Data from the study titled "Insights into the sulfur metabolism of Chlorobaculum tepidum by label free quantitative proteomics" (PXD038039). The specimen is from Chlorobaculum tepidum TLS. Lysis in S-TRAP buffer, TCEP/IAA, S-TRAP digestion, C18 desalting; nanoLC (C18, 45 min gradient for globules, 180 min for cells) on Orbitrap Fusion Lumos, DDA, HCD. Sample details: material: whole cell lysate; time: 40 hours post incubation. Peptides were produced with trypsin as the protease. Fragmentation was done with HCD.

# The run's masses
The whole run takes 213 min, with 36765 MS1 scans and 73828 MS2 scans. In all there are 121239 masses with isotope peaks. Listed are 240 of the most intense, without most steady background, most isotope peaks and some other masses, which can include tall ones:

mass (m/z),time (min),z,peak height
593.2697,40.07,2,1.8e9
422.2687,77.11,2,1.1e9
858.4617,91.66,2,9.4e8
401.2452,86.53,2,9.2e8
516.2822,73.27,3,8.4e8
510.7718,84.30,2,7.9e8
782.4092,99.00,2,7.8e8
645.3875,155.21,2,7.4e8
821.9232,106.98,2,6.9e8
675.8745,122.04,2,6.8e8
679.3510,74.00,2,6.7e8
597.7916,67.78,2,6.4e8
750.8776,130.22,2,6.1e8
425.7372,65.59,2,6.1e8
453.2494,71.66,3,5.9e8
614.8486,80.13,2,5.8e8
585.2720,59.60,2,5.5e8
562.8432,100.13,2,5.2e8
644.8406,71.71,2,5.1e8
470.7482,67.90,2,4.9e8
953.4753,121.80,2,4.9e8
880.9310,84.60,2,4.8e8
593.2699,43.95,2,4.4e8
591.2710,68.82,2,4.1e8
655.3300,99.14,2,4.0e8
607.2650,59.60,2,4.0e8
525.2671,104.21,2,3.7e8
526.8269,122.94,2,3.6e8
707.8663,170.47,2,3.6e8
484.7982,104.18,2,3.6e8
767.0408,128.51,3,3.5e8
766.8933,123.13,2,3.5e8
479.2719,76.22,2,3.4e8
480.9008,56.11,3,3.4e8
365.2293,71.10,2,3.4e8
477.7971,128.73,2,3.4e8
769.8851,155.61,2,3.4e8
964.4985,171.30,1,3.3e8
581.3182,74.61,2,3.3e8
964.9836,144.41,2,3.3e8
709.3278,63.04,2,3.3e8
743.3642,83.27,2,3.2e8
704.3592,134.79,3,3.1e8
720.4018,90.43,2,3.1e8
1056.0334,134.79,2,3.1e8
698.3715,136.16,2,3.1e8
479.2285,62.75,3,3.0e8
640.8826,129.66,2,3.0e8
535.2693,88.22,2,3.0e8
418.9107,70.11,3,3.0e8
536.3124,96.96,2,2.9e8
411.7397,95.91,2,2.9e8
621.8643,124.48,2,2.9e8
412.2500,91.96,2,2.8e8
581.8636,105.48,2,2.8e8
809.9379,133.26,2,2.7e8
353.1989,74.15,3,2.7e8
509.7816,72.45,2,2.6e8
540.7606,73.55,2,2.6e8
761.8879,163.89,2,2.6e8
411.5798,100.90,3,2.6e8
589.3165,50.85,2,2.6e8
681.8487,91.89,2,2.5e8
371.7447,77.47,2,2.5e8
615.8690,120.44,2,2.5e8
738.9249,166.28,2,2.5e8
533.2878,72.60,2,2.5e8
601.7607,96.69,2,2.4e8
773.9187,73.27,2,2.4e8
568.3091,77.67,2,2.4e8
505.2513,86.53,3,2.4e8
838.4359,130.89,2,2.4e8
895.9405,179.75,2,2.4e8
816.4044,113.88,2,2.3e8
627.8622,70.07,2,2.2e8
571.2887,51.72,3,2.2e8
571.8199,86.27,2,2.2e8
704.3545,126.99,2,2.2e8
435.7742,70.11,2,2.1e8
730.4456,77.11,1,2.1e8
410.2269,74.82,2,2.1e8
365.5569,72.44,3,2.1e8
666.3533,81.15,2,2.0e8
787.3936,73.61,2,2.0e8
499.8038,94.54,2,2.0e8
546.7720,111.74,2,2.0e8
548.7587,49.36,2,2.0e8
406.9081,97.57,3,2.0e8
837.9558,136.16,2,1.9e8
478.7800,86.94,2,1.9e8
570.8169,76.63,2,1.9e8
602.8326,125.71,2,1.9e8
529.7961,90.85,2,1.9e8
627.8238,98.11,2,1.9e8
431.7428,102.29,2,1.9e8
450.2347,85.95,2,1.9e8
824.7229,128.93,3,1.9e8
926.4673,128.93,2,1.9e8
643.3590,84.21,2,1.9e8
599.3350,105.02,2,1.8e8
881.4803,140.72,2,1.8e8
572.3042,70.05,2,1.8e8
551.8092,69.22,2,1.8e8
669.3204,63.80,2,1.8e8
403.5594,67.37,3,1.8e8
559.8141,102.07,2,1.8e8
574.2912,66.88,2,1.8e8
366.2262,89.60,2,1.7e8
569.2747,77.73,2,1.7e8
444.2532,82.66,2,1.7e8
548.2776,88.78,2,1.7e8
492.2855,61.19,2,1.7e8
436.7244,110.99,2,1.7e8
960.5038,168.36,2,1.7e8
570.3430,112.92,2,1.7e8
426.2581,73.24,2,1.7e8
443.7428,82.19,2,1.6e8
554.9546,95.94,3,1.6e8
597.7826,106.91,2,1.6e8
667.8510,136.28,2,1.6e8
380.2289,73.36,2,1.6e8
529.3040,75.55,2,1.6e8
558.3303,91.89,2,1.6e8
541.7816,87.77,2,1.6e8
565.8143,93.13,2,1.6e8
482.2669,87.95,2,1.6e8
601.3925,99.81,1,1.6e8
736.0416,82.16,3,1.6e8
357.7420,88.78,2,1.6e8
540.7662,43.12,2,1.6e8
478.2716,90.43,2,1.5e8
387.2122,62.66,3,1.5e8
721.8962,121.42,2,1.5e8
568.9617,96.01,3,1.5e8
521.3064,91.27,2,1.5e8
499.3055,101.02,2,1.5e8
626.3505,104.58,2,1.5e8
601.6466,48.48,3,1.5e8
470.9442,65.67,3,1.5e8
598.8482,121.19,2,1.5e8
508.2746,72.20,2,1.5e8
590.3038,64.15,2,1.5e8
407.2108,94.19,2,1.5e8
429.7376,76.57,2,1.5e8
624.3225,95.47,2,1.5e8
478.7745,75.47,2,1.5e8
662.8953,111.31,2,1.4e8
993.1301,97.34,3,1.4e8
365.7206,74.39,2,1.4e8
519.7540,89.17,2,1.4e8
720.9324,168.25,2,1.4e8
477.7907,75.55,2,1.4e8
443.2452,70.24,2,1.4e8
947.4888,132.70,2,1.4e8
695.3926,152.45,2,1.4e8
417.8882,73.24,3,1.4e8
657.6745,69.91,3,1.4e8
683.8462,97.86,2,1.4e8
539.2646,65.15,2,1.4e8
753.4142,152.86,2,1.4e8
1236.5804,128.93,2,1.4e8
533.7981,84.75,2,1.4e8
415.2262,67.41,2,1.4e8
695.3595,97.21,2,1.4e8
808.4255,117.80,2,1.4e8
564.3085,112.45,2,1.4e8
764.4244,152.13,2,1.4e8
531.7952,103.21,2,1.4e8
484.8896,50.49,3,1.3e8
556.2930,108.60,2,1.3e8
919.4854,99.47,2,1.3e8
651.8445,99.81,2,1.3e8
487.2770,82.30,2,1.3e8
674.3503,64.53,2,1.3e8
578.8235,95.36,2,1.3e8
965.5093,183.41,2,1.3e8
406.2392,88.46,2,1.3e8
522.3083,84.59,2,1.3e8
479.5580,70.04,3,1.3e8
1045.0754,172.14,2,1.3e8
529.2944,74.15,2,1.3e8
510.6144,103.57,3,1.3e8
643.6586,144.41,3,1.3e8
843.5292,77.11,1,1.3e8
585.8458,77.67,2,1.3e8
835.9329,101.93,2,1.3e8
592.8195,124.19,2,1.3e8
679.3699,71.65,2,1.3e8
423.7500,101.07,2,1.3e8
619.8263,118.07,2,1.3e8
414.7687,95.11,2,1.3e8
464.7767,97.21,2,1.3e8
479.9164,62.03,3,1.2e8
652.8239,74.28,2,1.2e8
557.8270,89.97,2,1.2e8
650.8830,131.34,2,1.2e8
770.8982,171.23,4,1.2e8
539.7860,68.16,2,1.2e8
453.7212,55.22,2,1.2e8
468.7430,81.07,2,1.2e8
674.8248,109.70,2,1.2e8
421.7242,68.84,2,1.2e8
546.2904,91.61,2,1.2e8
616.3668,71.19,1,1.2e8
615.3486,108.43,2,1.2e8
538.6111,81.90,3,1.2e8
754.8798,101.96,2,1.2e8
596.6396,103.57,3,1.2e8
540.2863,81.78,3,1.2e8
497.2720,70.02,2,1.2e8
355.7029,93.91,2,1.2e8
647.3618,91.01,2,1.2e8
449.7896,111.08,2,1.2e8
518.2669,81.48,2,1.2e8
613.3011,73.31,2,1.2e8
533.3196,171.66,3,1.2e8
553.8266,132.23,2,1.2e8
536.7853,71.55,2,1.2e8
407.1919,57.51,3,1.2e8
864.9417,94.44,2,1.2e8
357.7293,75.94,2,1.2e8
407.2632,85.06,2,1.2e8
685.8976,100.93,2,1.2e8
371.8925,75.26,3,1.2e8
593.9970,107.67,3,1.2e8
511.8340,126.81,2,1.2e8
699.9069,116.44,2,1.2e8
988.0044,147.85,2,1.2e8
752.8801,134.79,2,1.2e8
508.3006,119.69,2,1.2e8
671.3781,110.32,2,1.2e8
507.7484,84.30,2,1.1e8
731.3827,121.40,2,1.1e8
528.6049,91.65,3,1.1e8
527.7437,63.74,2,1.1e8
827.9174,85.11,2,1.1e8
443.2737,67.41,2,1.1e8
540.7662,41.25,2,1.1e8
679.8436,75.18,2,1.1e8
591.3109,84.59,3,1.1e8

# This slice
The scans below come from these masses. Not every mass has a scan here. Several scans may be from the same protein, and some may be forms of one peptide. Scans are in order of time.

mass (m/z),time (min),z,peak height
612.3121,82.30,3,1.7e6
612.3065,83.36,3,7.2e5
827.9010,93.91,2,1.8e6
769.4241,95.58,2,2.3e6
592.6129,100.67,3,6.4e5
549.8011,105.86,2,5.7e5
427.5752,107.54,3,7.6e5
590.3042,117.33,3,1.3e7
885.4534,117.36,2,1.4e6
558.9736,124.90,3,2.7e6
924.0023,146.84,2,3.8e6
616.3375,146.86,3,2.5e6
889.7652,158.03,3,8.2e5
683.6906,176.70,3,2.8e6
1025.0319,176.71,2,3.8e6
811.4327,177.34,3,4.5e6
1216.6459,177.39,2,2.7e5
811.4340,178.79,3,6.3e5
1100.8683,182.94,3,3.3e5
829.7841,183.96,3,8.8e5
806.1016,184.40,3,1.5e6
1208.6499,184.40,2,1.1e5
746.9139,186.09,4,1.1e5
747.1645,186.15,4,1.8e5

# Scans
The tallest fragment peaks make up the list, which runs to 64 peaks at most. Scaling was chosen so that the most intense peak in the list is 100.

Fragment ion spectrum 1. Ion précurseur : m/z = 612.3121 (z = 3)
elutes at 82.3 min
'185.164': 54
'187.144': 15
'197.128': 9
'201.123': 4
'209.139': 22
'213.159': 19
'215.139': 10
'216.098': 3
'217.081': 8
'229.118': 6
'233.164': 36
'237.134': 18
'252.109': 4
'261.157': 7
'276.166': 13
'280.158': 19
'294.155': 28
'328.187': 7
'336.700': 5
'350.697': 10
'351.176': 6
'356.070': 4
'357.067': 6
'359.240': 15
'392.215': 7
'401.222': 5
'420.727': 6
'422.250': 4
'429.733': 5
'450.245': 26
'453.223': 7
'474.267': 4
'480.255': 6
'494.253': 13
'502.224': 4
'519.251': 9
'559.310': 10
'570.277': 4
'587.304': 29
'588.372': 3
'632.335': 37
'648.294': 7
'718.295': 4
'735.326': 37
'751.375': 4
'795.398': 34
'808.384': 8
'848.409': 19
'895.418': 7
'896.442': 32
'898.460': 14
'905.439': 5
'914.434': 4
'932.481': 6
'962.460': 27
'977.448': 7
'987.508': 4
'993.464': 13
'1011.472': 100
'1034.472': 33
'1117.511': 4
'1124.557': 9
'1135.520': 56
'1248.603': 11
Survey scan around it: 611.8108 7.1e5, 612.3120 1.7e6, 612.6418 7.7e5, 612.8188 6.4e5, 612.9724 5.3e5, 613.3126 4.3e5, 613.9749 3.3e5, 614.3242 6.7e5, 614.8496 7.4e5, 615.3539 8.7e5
Fragment ions:
276.166	y2
519.251	y4
648.294	y5
735.326	y6
848.409	y7
977.448	y8
1034.472	y9
1135.520	y10
1248.603	y11
237.134	b2
450.245	b4
587.304	b5
294.155	b5^2
350.697	b6^2
401.222	b7^2
429.733	b8^2
987.508	b9
494.253	b9^2
502.224	y4-17
718.295	y6-17
1117.511	y10-18
570.277	b5-17
392.215	b7-18^2
420.727	b8-18^2
209.139	a2
422.250	a4
559.310	a5
351.176	internal VNH
Shortlist:
  HVVNHLTGEISENETR, 90%
Protein: Es1 family protein (CT1680, Q8KBV2)

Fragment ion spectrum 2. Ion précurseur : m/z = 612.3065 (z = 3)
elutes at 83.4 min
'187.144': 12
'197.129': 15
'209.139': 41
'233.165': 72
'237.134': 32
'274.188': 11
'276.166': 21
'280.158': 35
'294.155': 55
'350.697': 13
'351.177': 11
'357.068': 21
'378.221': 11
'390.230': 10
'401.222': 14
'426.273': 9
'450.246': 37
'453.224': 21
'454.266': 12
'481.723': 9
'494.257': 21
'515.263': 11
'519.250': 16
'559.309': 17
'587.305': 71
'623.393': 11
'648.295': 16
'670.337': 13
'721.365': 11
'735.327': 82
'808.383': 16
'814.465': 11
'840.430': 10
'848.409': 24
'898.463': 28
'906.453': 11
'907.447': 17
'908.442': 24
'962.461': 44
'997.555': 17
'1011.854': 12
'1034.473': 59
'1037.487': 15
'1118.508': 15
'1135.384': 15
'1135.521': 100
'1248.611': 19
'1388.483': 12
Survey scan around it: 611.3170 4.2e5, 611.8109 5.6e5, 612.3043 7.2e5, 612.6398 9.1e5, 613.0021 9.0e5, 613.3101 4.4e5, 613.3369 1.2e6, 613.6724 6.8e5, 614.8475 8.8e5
The same precursor as scan 1. The peaks in common include scan 1's y2, y4, y5, y6, y7, y9, y10 and y11.
Fragment ions:
276.166	y2
519.250	y4
648.295	y5
735.327	y6
848.409	y7
1034.473	y9
1135.521	y10
1248.611	y11
237.134	b2
450.246	b4
587.305	b5
294.155	b5^2
350.697	b6^2
401.222	b7^2
494.257	b9^2
209.139	a2
559.309	a5
351.177	internal VNH
Shortlist:
  HVVNHLTGEISENETR, 99%
Protein: Es1 family protein (CT1680, Q8KBV2)

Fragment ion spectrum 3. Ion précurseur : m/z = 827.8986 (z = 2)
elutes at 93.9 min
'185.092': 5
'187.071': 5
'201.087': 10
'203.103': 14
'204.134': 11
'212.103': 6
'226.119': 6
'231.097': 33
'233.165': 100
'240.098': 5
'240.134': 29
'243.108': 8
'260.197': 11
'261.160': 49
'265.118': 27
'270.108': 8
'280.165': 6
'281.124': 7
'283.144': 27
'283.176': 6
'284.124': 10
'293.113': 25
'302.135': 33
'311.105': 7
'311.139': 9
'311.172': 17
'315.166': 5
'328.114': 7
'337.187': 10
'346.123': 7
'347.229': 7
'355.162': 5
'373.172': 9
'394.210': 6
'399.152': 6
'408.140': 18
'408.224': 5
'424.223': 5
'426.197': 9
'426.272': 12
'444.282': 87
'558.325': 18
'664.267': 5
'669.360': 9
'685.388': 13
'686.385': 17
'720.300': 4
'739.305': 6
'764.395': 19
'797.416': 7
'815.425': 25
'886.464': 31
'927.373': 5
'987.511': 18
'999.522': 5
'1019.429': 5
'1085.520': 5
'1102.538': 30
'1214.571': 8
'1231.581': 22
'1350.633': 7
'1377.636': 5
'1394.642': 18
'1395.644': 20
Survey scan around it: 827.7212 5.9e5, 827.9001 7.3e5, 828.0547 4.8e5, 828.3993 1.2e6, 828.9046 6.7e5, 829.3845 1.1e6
Fragment ions:
260.197	y2
347.229	y3
444.282	y4
558.325	y5
686.385	y6
815.425	y7
886.464	y8
987.511	y9
1102.538	y10
1231.581	y11
1394.642	y12
261.160	b2
424.223	b3
426.272	y4-18
669.360	y6-17
797.416	y7-18
1085.520	y10-17
233.165	a2
185.092	internal PS
201.087	internal AE
212.103	internal NP
243.108	internal QN
265.118	internal YE-28
283.144	internal FY-28
284.124	internal TAE-18
293.113	internal YE
302.135	internal TAE
311.139	internal FY
328.114	internal EDT-18
346.123	internal EDT
408.140	internal YED
1395.644	y12 13C
Shortlist:
  LFYEDTAEQNPSLK, 99%
Protein: Proline iminopeptidase, putative (CT0177, Q8KFZ3)

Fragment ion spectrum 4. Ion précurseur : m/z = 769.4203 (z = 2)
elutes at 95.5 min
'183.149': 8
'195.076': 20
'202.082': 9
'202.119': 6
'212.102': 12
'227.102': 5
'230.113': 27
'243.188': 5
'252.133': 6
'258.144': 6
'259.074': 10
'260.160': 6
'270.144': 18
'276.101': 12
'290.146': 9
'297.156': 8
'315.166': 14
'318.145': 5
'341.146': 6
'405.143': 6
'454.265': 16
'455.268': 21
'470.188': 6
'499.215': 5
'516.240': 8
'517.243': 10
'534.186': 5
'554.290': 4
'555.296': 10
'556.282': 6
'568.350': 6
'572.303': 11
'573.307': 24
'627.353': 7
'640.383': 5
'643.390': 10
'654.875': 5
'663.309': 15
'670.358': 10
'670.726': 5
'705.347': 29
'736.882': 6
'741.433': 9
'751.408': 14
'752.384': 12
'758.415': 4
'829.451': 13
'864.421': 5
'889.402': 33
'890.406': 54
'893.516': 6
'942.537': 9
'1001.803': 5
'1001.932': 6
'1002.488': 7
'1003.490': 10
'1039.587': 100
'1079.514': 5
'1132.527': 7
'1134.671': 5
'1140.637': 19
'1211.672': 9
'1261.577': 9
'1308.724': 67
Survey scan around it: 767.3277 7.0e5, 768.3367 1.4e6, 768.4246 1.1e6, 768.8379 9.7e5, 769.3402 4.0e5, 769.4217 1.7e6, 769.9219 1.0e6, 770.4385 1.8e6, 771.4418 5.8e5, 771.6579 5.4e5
Fragment ions:
260.160	y2
643.390	y5
758.415	y6
829.451	y7
942.537	y8
1039.587	y9
1140.637	y10
1211.672	y11
1308.724	y12
230.113	b2
212.102	b2-18
202.119	a2
252.133	internal PAT-18
270.144	internal PAT
297.156	internal QPA
Shortlist:
  TQPATPLADRVQIQ, 99%
Protein: Proline iminopeptidase, putative (CT0177, Q8KFZ3)
Likely interfering peptide: M[+15.9949]QEELPEFPEDR [z=2] - b2 276.101, y2 290.146, b3 405.143, y4 516.240, b4 534.186, y5 663.309, y7 889.402, y8 1002.488

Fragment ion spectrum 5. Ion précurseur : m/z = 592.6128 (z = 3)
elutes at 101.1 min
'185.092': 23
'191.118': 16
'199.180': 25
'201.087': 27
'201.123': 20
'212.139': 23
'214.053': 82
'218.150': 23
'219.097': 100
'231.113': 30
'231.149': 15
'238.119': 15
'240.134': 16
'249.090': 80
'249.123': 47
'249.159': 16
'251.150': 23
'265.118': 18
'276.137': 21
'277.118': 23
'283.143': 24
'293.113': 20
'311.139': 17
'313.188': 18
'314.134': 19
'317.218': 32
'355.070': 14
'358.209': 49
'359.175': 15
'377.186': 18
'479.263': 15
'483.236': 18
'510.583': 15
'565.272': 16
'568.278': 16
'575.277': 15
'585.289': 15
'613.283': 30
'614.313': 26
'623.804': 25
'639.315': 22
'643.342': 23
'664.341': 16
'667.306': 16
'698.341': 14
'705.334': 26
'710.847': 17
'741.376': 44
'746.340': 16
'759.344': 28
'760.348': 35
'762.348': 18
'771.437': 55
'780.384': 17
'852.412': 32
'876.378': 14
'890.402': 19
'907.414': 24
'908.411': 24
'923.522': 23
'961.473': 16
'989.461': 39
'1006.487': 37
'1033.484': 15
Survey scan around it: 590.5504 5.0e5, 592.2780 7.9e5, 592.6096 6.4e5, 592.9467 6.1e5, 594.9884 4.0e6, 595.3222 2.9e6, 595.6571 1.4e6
Fragment ions:
219.097	y2
249.090	b2
377.186	b3
876.378	b8
989.461	b9
623.804	b11^2
705.334	b12^2
201.087	y2-18
185.092	b2-64
313.188	b3-64
359.175	b3-18
314.134	internal PTD
568.278	internal KEYF
613.283	internal PTDEGL
Shortlist:
  TM[+15.9949]KPTDEGLKEYFAE via the M+1 peak, 90%
Protein: Thioredoxin peroxidase (CT1492, Q8KCD0)

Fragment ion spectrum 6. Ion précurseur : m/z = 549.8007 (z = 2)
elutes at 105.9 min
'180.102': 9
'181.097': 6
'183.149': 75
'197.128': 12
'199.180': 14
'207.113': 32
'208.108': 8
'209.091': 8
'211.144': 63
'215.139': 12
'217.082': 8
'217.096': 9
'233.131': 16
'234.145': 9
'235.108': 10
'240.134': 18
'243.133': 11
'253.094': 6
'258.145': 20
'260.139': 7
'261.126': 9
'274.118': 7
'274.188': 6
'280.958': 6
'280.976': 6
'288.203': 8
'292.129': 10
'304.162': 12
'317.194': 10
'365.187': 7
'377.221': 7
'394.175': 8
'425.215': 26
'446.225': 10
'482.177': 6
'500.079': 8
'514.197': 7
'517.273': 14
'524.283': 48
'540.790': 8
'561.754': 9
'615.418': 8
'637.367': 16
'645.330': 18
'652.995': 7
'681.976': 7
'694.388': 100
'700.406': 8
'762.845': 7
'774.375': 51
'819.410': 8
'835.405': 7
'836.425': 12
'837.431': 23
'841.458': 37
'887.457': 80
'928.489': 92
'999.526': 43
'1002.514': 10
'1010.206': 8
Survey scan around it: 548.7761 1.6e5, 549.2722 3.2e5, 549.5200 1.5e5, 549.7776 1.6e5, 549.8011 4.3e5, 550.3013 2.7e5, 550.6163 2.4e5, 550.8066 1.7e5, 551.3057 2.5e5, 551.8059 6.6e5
Fragment ions:
425.215	y3
524.283	y4
637.367	y5
694.388	y6
841.458	y7
928.489	y8
999.526	y9
258.145	b3
240.134	b3-18
540.790	prec-18^2
274.118	internal SFG-18
292.129	internal SFG
Shortlist:
  VASFGIVSYR, 99%
Protein: Cobalt-precorrin-5B C(1)-methyltransferase (cbiDJ, Q8KFE3)

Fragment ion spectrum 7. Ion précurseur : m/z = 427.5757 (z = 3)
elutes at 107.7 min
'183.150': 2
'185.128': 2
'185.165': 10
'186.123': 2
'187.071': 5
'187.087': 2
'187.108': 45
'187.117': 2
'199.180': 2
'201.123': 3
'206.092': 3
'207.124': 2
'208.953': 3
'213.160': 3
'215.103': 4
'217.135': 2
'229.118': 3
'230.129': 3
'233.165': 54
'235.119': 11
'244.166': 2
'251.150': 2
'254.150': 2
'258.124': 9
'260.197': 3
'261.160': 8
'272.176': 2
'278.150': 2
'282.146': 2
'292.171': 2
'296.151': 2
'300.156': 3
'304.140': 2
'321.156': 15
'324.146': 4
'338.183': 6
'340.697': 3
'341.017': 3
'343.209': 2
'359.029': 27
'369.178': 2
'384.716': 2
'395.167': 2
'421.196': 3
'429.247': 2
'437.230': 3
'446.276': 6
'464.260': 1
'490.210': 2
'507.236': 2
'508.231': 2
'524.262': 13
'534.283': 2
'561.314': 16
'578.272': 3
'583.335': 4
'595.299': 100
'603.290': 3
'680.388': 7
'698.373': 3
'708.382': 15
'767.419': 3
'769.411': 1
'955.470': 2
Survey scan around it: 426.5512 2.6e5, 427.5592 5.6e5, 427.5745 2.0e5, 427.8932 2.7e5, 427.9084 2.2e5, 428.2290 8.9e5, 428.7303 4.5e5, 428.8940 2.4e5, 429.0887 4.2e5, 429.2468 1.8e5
Fragment ions:
464.260	y4
561.314	y5
698.373	y6
769.411	y7
955.470	y9
213.160	b2
185.165	a2
Shortlist:
  LVIDAAHPFAAR, 90%
Protein: Cobalt-precorrin-5B C(1)-methyltransferase (cbiDJ, Q8KFE3)
Likely interfering peptide: DVEGLSPHWIK [z=3] - b2 215.103, y2 260.197, y3 446.276, y4 583.335, y5 680.388, y6 767.419

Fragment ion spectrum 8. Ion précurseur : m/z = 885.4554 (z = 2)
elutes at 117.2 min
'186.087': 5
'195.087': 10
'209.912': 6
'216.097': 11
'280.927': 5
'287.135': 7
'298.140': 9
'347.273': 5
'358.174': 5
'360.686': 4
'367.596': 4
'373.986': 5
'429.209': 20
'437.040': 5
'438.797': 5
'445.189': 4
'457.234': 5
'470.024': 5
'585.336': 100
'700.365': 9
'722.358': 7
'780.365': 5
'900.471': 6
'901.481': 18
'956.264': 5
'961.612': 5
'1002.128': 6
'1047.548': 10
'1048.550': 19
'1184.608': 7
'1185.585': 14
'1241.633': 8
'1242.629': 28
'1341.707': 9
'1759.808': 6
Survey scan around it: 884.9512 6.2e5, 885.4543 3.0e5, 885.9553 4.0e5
Fragment ions:
585.336	y5
700.365	y6
900.471	y8
1047.548	y9
1184.608	y10
1241.633	y11
358.174	b4
429.209	b5
722.358	b8
186.087	internal NA
195.087	internal GH
216.097	internal TN
287.135	internal ATN
298.140	internal PEA
901.481	y8 13C
1048.550	y9 13C
1242.629	y11 13C
Shortlist:
  AATNAVGHFSIDPEALR via the M+1 peak, 99%
Protein: Proline iminopeptidase, putative (CT0177, Q8KFZ3)

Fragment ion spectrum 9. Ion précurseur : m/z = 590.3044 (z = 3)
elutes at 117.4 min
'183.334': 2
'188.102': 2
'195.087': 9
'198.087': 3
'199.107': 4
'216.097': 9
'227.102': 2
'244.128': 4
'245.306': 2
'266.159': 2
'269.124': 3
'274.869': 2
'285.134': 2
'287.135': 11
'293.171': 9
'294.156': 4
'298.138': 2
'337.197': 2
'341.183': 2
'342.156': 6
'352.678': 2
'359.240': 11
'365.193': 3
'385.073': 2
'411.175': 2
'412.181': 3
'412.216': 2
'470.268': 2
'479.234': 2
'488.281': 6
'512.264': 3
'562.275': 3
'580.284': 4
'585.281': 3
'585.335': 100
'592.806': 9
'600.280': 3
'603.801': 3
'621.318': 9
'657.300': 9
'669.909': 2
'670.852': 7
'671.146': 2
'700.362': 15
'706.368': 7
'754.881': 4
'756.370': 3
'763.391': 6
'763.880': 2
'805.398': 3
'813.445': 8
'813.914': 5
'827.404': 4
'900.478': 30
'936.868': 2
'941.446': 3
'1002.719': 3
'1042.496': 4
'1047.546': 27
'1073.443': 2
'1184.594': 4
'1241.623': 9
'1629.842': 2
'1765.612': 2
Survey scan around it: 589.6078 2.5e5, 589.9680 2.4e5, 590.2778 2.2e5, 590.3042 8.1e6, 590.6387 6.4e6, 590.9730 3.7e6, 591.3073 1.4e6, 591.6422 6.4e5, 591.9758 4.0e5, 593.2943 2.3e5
Fragment ions:
359.240	y3
488.281	y4
585.335	y5
293.171	y5^2
700.362	y6
813.445	y7
900.478	y8
1047.546	y9
1184.594	y10
592.806	y10^2
1241.623	y11
621.318	y11^2
670.852	y12^2
706.368	y13^2
763.391	y14^2
813.914	y15^2
244.128	b3
470.268	y4-18
754.881	y14-17^2
805.398	y15-17^2
412.181	b5-17
352.678	b8-18^2
188.102	internal TN-28
195.087	internal GH
198.087	internal TN-18
199.107	internal PE-28
216.097	internal TN
227.102	internal PE
269.124	internal ATN-18
285.134	internal HF
287.135	internal ATN
294.156	internal VGH
298.138	internal PEA
342.156	internal GHF
365.193	internal AVGH
Shortlist:
  AATNAVGHFSIDPEALR, 99%
Protein: Proline iminopeptidase, putative (CT0177, Q8KFZ3)

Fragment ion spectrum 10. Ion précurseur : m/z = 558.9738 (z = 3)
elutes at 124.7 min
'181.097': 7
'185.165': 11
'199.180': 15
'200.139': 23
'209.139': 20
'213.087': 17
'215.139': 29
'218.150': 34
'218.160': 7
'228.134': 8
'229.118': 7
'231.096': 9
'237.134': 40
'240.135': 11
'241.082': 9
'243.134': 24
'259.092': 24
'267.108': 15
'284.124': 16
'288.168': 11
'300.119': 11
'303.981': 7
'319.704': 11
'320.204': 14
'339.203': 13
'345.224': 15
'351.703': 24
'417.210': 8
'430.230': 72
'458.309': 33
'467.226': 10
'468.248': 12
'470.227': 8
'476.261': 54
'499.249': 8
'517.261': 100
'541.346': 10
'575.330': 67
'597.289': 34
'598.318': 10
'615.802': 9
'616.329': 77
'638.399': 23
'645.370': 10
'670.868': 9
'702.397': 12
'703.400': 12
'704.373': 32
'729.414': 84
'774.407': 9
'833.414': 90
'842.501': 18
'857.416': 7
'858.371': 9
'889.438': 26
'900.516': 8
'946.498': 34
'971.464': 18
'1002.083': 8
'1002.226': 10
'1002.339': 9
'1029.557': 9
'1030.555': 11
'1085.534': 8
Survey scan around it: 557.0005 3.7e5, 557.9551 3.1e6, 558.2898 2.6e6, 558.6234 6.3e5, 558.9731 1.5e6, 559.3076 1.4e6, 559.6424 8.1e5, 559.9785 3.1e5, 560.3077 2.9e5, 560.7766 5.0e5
Fragment ions:
218.150	y2
430.230	y4
517.261	y5
616.329	y6
729.414	y7
842.501	y8
237.134	b2
476.261	b5
575.330	b6
288.168	b6^2
704.373	b7
833.414	b8
417.210	b8^2
946.498	b9
200.139	y2-18
499.249	y5-18
598.318	y6-18
209.139	a2
213.087	internal PD
215.139	internal EI-28
229.118	internal VE
231.096	internal EE-28
240.135	internal PAA
241.082	internal EE-18
243.134	internal EI
259.092	internal EE
284.124	internal PDA
300.119	internal SPD
339.203	internal VPAA
468.248	internal PAAVE
597.289	internal PAAVEE
Shortlist:
  HVPAAVEEIIVSPDAK, 99%
Protein: Es1 family protein (CT1680, Q8KBV2)

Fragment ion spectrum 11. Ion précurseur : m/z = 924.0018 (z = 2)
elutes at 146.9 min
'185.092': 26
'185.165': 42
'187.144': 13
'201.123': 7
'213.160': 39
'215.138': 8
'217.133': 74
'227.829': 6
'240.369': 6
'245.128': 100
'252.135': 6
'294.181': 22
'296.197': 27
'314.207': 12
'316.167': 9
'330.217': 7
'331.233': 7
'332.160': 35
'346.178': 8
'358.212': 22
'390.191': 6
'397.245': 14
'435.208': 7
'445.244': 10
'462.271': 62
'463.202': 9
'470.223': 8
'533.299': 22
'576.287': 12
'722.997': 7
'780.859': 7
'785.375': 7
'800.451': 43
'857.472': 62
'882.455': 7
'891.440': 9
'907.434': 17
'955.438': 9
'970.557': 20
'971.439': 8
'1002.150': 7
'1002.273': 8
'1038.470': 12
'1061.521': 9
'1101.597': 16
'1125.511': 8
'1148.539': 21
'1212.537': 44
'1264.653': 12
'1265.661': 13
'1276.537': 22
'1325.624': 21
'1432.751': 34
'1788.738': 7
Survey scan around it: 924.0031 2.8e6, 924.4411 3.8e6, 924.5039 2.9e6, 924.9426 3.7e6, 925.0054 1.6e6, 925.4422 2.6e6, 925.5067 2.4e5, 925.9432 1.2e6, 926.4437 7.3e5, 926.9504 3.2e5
Fragment ions:
331.233	y3
800.451	y8
857.472	y9
970.557	y10
1101.597	y11
1264.653	y12
1432.751	y14
213.160	b2
314.207	b3
201.123	y2-17
296.197	b3-18
397.245	b4-18
185.165	a2
332.160	internal PAY
463.202	internal PAYM
470.223	internal PGISD
576.287	internal PAYML
1265.661	y12 13C
Shortlist:
  IVTTPAYMLGPGISDIAK, 99%
Protein: Es1 family protein (CT1680, Q8KBV2)

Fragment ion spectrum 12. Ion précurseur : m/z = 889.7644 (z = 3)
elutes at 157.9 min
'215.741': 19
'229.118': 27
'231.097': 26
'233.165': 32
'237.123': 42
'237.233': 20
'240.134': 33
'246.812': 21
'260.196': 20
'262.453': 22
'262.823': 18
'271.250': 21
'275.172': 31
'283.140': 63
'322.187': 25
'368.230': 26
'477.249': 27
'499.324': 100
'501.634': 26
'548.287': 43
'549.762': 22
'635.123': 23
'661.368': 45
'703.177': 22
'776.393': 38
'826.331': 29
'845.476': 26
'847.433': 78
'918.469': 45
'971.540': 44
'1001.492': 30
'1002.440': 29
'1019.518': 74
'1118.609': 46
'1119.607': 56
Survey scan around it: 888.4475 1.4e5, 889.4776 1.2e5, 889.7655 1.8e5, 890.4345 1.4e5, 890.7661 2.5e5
Fragment ions:
275.172	y3
477.249	y5
548.287	y6
661.368	y7
776.393	y8
847.433	y9
918.469	b9
1019.518	b10
1001.492	b10-18
233.165	a2
Shortlist:
  LFGSEGVEVTIGSDEQTAADIAAMGAK, 90%
Protein: Es1 family protein (CT1680, Q8KBV2)

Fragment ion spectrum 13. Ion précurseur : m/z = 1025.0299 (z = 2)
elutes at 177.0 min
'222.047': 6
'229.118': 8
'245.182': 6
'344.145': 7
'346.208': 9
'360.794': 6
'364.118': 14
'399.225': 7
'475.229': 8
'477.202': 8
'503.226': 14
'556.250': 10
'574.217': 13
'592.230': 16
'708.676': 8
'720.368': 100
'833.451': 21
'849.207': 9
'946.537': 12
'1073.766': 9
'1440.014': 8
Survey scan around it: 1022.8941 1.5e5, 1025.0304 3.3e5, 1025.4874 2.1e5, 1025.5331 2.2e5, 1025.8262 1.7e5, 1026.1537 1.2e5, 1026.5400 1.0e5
Fragment ions:
346.208	y4
720.368	y8
833.451	y9
946.537	y10
229.118	b2
344.145	b3
592.230	b5
574.217	b5-18
364.118	internal DTM[+15.9949]
399.225	internal ILDG
477.202	internal IDTM[+15.9949]
503.226	internal PGGYGA
Shortlist:
  DIDTM[+15.9949]ILDGLIIPGGYGAAK, 90%
Protein: Es1 family protein (CT1680, Q8KBV2)

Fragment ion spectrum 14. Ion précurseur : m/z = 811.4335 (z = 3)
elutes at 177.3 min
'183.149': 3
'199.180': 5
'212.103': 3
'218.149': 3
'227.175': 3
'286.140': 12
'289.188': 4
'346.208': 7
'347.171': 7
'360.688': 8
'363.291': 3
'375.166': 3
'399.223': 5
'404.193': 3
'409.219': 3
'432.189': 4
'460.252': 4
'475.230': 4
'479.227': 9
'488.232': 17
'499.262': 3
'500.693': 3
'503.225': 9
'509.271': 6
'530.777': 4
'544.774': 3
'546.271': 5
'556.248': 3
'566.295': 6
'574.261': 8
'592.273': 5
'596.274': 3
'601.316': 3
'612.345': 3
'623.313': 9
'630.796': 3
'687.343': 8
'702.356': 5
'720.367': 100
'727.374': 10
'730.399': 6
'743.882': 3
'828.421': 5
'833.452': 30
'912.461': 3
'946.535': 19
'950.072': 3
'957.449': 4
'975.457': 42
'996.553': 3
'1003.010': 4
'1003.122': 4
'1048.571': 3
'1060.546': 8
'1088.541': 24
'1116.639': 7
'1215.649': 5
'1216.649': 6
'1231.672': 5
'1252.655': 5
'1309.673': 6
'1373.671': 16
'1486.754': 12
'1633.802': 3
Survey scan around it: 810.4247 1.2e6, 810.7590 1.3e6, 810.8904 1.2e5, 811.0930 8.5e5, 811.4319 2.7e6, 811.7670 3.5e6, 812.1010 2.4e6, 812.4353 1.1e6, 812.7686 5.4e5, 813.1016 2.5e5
Against scan 13, this peptide measures about 383.23 Da heavier. Shared peaks include scan 13's y4, y8, y9 and y10. Shifted by that mass: scan 13's b2 to 612.345 (b5 here), b3 to 727.374 (b6 here), b5 to 975.457 (b8 here).
Fragment ions:
218.149	y2
289.188	y3
346.208	y4
509.271	y5
566.295	y6
623.313	y7
720.367	y8
360.688	y8^2
833.452	y9
946.535	y10
1116.639	y12
1231.672	y13
499.262	b4
612.345	b5
727.374	b6
828.421	b7
975.457	b8
488.232	b8^2
1088.541	b9
544.774	b9^2
601.316	b10^2
1373.671	b12
687.343	b12^2
1486.754	b13
743.882	b13^2
957.449	b8-18
479.227	b8-18^2
1252.655	b11-64
1309.673	b12-64
1060.546	a9
1216.649	prec^2
199.180	internal IL-28
212.103	internal PGG
227.175	internal IL
286.140	internal LDG
375.166	internal PGGY
399.223	internal ILDG
432.189	internal PGGYG
503.225	internal PGGYGA
Shortlist:
  NLRDIDTM[+15.9949]ILDGLIIPGGYGAAK, 99%
Protein: Es1 family protein (CT1680, Q8KBV2)

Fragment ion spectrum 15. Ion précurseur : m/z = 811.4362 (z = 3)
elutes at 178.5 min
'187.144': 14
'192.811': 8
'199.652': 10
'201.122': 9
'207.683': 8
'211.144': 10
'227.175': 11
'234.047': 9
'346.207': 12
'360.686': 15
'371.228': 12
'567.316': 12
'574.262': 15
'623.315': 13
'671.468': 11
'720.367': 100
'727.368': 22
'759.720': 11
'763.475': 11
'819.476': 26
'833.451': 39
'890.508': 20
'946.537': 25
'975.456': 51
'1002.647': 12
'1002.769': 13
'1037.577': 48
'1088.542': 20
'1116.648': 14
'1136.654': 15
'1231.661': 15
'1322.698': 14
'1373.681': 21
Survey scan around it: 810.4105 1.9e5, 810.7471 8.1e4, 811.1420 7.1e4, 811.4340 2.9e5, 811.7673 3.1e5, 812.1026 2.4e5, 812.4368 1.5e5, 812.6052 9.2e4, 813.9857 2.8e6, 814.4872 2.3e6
The same precursor as scan 14. Recurring here: scan 14's y4, y7, y8, y8^2, y9, y10, y12 and y13.
Fragment ions:
346.207	y4
623.315	y7
720.367	y8
360.686	y8^2
833.451	y9
946.537	y10
1116.648	y12
1231.661	y13
727.368	b6
975.456	b8
1088.542	b9
1373.681	b12
201.122	y2-17
211.144	internal IP
227.175	internal IL
Shortlist:
  NLRDIDTM[+15.9949]ILDGLIIPGGYGAAK, 99%
Protein: Es1 family protein (CT1680, Q8KBV2)

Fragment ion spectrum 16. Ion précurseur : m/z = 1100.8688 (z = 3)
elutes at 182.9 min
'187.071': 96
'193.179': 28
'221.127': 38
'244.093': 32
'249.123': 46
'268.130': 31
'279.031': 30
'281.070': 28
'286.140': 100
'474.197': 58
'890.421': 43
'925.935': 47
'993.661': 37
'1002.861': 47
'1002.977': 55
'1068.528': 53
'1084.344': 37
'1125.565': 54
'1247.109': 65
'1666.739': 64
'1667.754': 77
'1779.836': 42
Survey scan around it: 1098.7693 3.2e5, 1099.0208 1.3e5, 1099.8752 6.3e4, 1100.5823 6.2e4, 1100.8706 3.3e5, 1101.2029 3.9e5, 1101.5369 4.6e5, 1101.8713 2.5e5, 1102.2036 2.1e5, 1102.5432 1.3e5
Fragment ions: none
Shortlist: no reliable match

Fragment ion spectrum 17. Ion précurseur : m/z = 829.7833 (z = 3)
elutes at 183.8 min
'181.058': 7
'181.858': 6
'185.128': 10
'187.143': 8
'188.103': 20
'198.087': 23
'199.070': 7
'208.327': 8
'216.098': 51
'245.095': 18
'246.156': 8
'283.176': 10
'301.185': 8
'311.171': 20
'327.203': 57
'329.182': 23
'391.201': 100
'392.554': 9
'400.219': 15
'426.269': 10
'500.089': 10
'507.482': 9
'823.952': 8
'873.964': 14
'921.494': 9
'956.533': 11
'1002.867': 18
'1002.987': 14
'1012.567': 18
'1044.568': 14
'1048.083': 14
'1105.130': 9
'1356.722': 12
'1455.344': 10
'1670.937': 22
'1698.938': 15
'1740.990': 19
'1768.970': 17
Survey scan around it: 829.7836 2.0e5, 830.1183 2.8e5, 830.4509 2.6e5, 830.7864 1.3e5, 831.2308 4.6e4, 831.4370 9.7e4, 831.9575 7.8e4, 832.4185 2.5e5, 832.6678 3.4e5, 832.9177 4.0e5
Fragment ions:
391.201	y3
873.964	y15^2
1044.568	y18^2
216.098	b2
329.182	b3
400.219	b4
327.203	y3-64
426.269	y4-64
1012.567	y18-64^2
198.087	b2-18
199.070	b2-17
311.171	b3-18
188.103	a2
301.185	a3
185.128	internal LA
245.095	internal PM[+15.9949]
Shortlist:
  NTLALDLTEDVRETLLLSVPM[+15.9949]K, 60%
Protein: DUF177 domain-containing protein (CT2111, Q8KAP5), if the peptide is right

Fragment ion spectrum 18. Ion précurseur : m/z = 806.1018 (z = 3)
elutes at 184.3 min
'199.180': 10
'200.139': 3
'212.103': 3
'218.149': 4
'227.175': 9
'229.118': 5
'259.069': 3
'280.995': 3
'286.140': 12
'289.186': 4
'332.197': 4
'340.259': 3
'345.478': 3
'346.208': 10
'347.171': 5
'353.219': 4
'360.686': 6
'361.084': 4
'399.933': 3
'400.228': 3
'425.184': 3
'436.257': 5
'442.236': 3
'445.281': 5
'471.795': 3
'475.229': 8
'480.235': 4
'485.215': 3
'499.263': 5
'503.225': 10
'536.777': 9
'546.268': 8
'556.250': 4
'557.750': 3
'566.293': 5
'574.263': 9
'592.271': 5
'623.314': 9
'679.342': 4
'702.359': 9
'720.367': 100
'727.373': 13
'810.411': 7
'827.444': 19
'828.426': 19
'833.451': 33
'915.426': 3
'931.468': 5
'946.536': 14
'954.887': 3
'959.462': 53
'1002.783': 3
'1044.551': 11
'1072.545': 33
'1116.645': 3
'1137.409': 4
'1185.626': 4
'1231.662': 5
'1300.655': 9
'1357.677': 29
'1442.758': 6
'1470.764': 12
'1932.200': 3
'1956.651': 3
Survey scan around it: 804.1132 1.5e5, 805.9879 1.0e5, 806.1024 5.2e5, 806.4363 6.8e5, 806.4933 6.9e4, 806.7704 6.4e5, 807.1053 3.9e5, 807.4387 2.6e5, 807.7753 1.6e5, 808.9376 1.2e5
Relative to scan 14, this peptide measures about 16.00 Da lighter. The peaks in common include scan 14's y6, y7, y8, y8^2, y9, y10, y12 and y13. Shifted by that mass, divided by the ion's charge: that scan's b8 to 959.462, b8^2 to 480.235, b9 to 1072.545, b9^2 to 536.777, b12 to 1357.677.
Fragment ions:
218.149	y2
289.186	y3
346.208	y4
566.293	y6
623.314	y7
720.367	y8
360.686	y8^2
833.451	y9
946.536	y10
1116.645	y12
1231.662	y13
499.263	b4
727.373	b6
828.426	b7
959.462	b8
480.235	b8^2
1072.545	b9
536.777	b9^2
1185.626	b10
1300.655	b11
1357.677	b12
679.342	b12^2
1470.764	b13
810.411	b7-18
200.139	a2
931.468	a8
1044.551	a9
1442.758	a13
199.180	internal IL-28
212.103	internal PGG
227.175	internal IL
229.118	internal DI
286.140	internal LDG
340.259	internal LII
503.225	internal PGGYGA
Shortlist:
  NLRDIDTMILDGLIIPGGYGAAK, 99%
Protein: Es1 family protein (CT1680, Q8KBV2)

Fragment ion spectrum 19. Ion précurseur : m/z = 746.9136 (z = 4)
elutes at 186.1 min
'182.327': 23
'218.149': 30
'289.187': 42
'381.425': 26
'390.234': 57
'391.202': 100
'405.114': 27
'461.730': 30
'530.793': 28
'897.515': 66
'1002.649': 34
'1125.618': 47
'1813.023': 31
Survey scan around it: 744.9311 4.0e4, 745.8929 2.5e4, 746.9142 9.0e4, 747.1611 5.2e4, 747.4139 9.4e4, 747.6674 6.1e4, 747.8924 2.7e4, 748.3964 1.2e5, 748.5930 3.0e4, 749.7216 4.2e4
Fragment ions:
391.202	y3
897.515	b8
1125.618	b10
Shortlist:
  LIDRNTLALDLTEDVRETLLLSVPM[+15.9949]K, 60%
Protein: DUF177 domain-containing protein (CT2111, Q8KAP5), if the peptide is right

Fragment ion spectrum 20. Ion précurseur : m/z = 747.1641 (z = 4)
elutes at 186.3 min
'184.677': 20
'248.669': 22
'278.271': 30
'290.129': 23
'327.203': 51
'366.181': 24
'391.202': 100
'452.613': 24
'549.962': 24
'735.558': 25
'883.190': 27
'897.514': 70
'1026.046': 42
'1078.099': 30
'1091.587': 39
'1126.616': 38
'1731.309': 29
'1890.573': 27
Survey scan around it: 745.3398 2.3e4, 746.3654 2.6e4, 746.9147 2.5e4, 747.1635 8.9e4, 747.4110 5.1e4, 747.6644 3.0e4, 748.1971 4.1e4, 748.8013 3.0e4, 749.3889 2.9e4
Fragment ions:
391.202	y3
897.514	b8
1091.587	b19^2
327.203	y3-64
1026.046	b18-18^2
Shortlist:
  LIDRNTLALDLTEDVRETLLLSVPM[+15.9949]K via the M+1 peak, 60%
Protein: DUF177 domain-containing protein (CT2111, Q8KAP5), if the peptide is right

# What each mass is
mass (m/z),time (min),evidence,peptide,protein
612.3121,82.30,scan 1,HVVNHLTGEISENETR,Es1 family protein (Q8KBV2)
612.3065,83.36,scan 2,HVVNHLTGEISENETR,Es1 family protein (Q8KBV2)
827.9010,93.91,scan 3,LFYEDTAEQNPSLK,"Proline iminopeptidase, putative (Q8KFZ3)"
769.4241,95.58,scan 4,TQPATPLADRVQIQ,"Proline iminopeptidase, putative (Q8KFZ3)"
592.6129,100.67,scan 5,TM[+15.9949]KPTDEGLKEYFAE via the M+1 peak,Thioredoxin peroxidase (Q8KCD0)
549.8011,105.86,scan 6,VASFGIVSYR,cbiDJ
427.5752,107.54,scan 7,LVIDAAHPFAAR,cbiDJ
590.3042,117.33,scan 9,AATNAVGHFSIDPEALR,"Proline iminopeptidase, putative (Q8KFZ3)"
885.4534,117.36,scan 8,AATNAVGHFSIDPEALR via the M+1 peak,"Proline iminopeptidase, putative (Q8KFZ3)"
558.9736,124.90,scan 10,HVPAAVEEIIVSPDAK,Es1 family protein (Q8KBV2)
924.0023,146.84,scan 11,IVTTPAYMLGPGISDIAK,Es1 family protein (Q8KBV2)
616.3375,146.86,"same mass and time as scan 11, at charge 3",IVTTPAYMLGPGISDIAK,Es1 family protein (Q8KBV2)
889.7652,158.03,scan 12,LFGSEGVEVTIGSDEQTAADIAAMGAK,Es1 family protein (Q8KBV2)
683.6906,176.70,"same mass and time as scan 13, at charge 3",DIDTM[+15.9949]ILDGLIIPGGYGAAK,Es1 family protein (Q8KBV2)
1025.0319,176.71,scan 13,DIDTM[+15.9949]ILDGLIIPGGYGAAK,Es1 family protein (Q8KBV2)
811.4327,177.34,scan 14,NLRDIDTM[+15.9949]ILDGLIIPGGYGAAK,Es1 family protein (Q8KBV2)
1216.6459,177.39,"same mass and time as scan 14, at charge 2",NLRDIDTM[+15.9949]ILDGLIIPGGYGAAK,Es1 family protein (Q8KBV2)
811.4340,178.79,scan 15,NLRDIDTM[+15.9949]ILDGLIIPGGYGAAK,Es1 family protein (Q8KBV2)
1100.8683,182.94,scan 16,no label,-
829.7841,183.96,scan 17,NTLALDLTEDVRETLLLSVPM[+15.9949]K (uncertain),"DUF177 domain-containing protein (Q8KAP5), if the peptide is right"
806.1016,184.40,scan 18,NLRDIDTMILDGLIIPGGYGAAK,Es1 family protein (Q8KBV2)
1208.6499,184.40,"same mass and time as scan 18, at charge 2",NLRDIDTMILDGLIIPGGYGAAK,Es1 family protein (Q8KBV2)
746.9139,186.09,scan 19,LIDRNTLALDLTEDVRETLLLSVPM[+15.9949]K (uncertain),"DUF177 domain-containing protein (Q8KAP5), if the peptide is right"
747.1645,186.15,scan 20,LIDRNTLALDLTEDVRETLLLSVPM[+15.9949]K via the M+1 peak (uncertain),"DUF177 domain-containing protein (Q8KAP5), if the peptide is right"

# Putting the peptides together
- Scans 1, 2, 10, 11, 12, 13, 14, 15 and 18: 6 peptides of Es1 family protein (CT1680, Q8KBV2). These scans cover residues 47-62, 78-100 and 145-205 of its 218 residues.
- Scans 3, 4, 8 and 9: 3 peptides of Proline iminopeptidase, putative (CT0177, Q8KFZ3). These scans cover residues 11-24, 196-212 and 294-307 of its 307 residues.
- Scans 6 and 7: 2 peptides of Cobalt-precorrin-5B C(1)-methyltransferase (cbiDJ, Q8KFE3). These scans cover residues 64-75 and 295-304 of its 610 residues.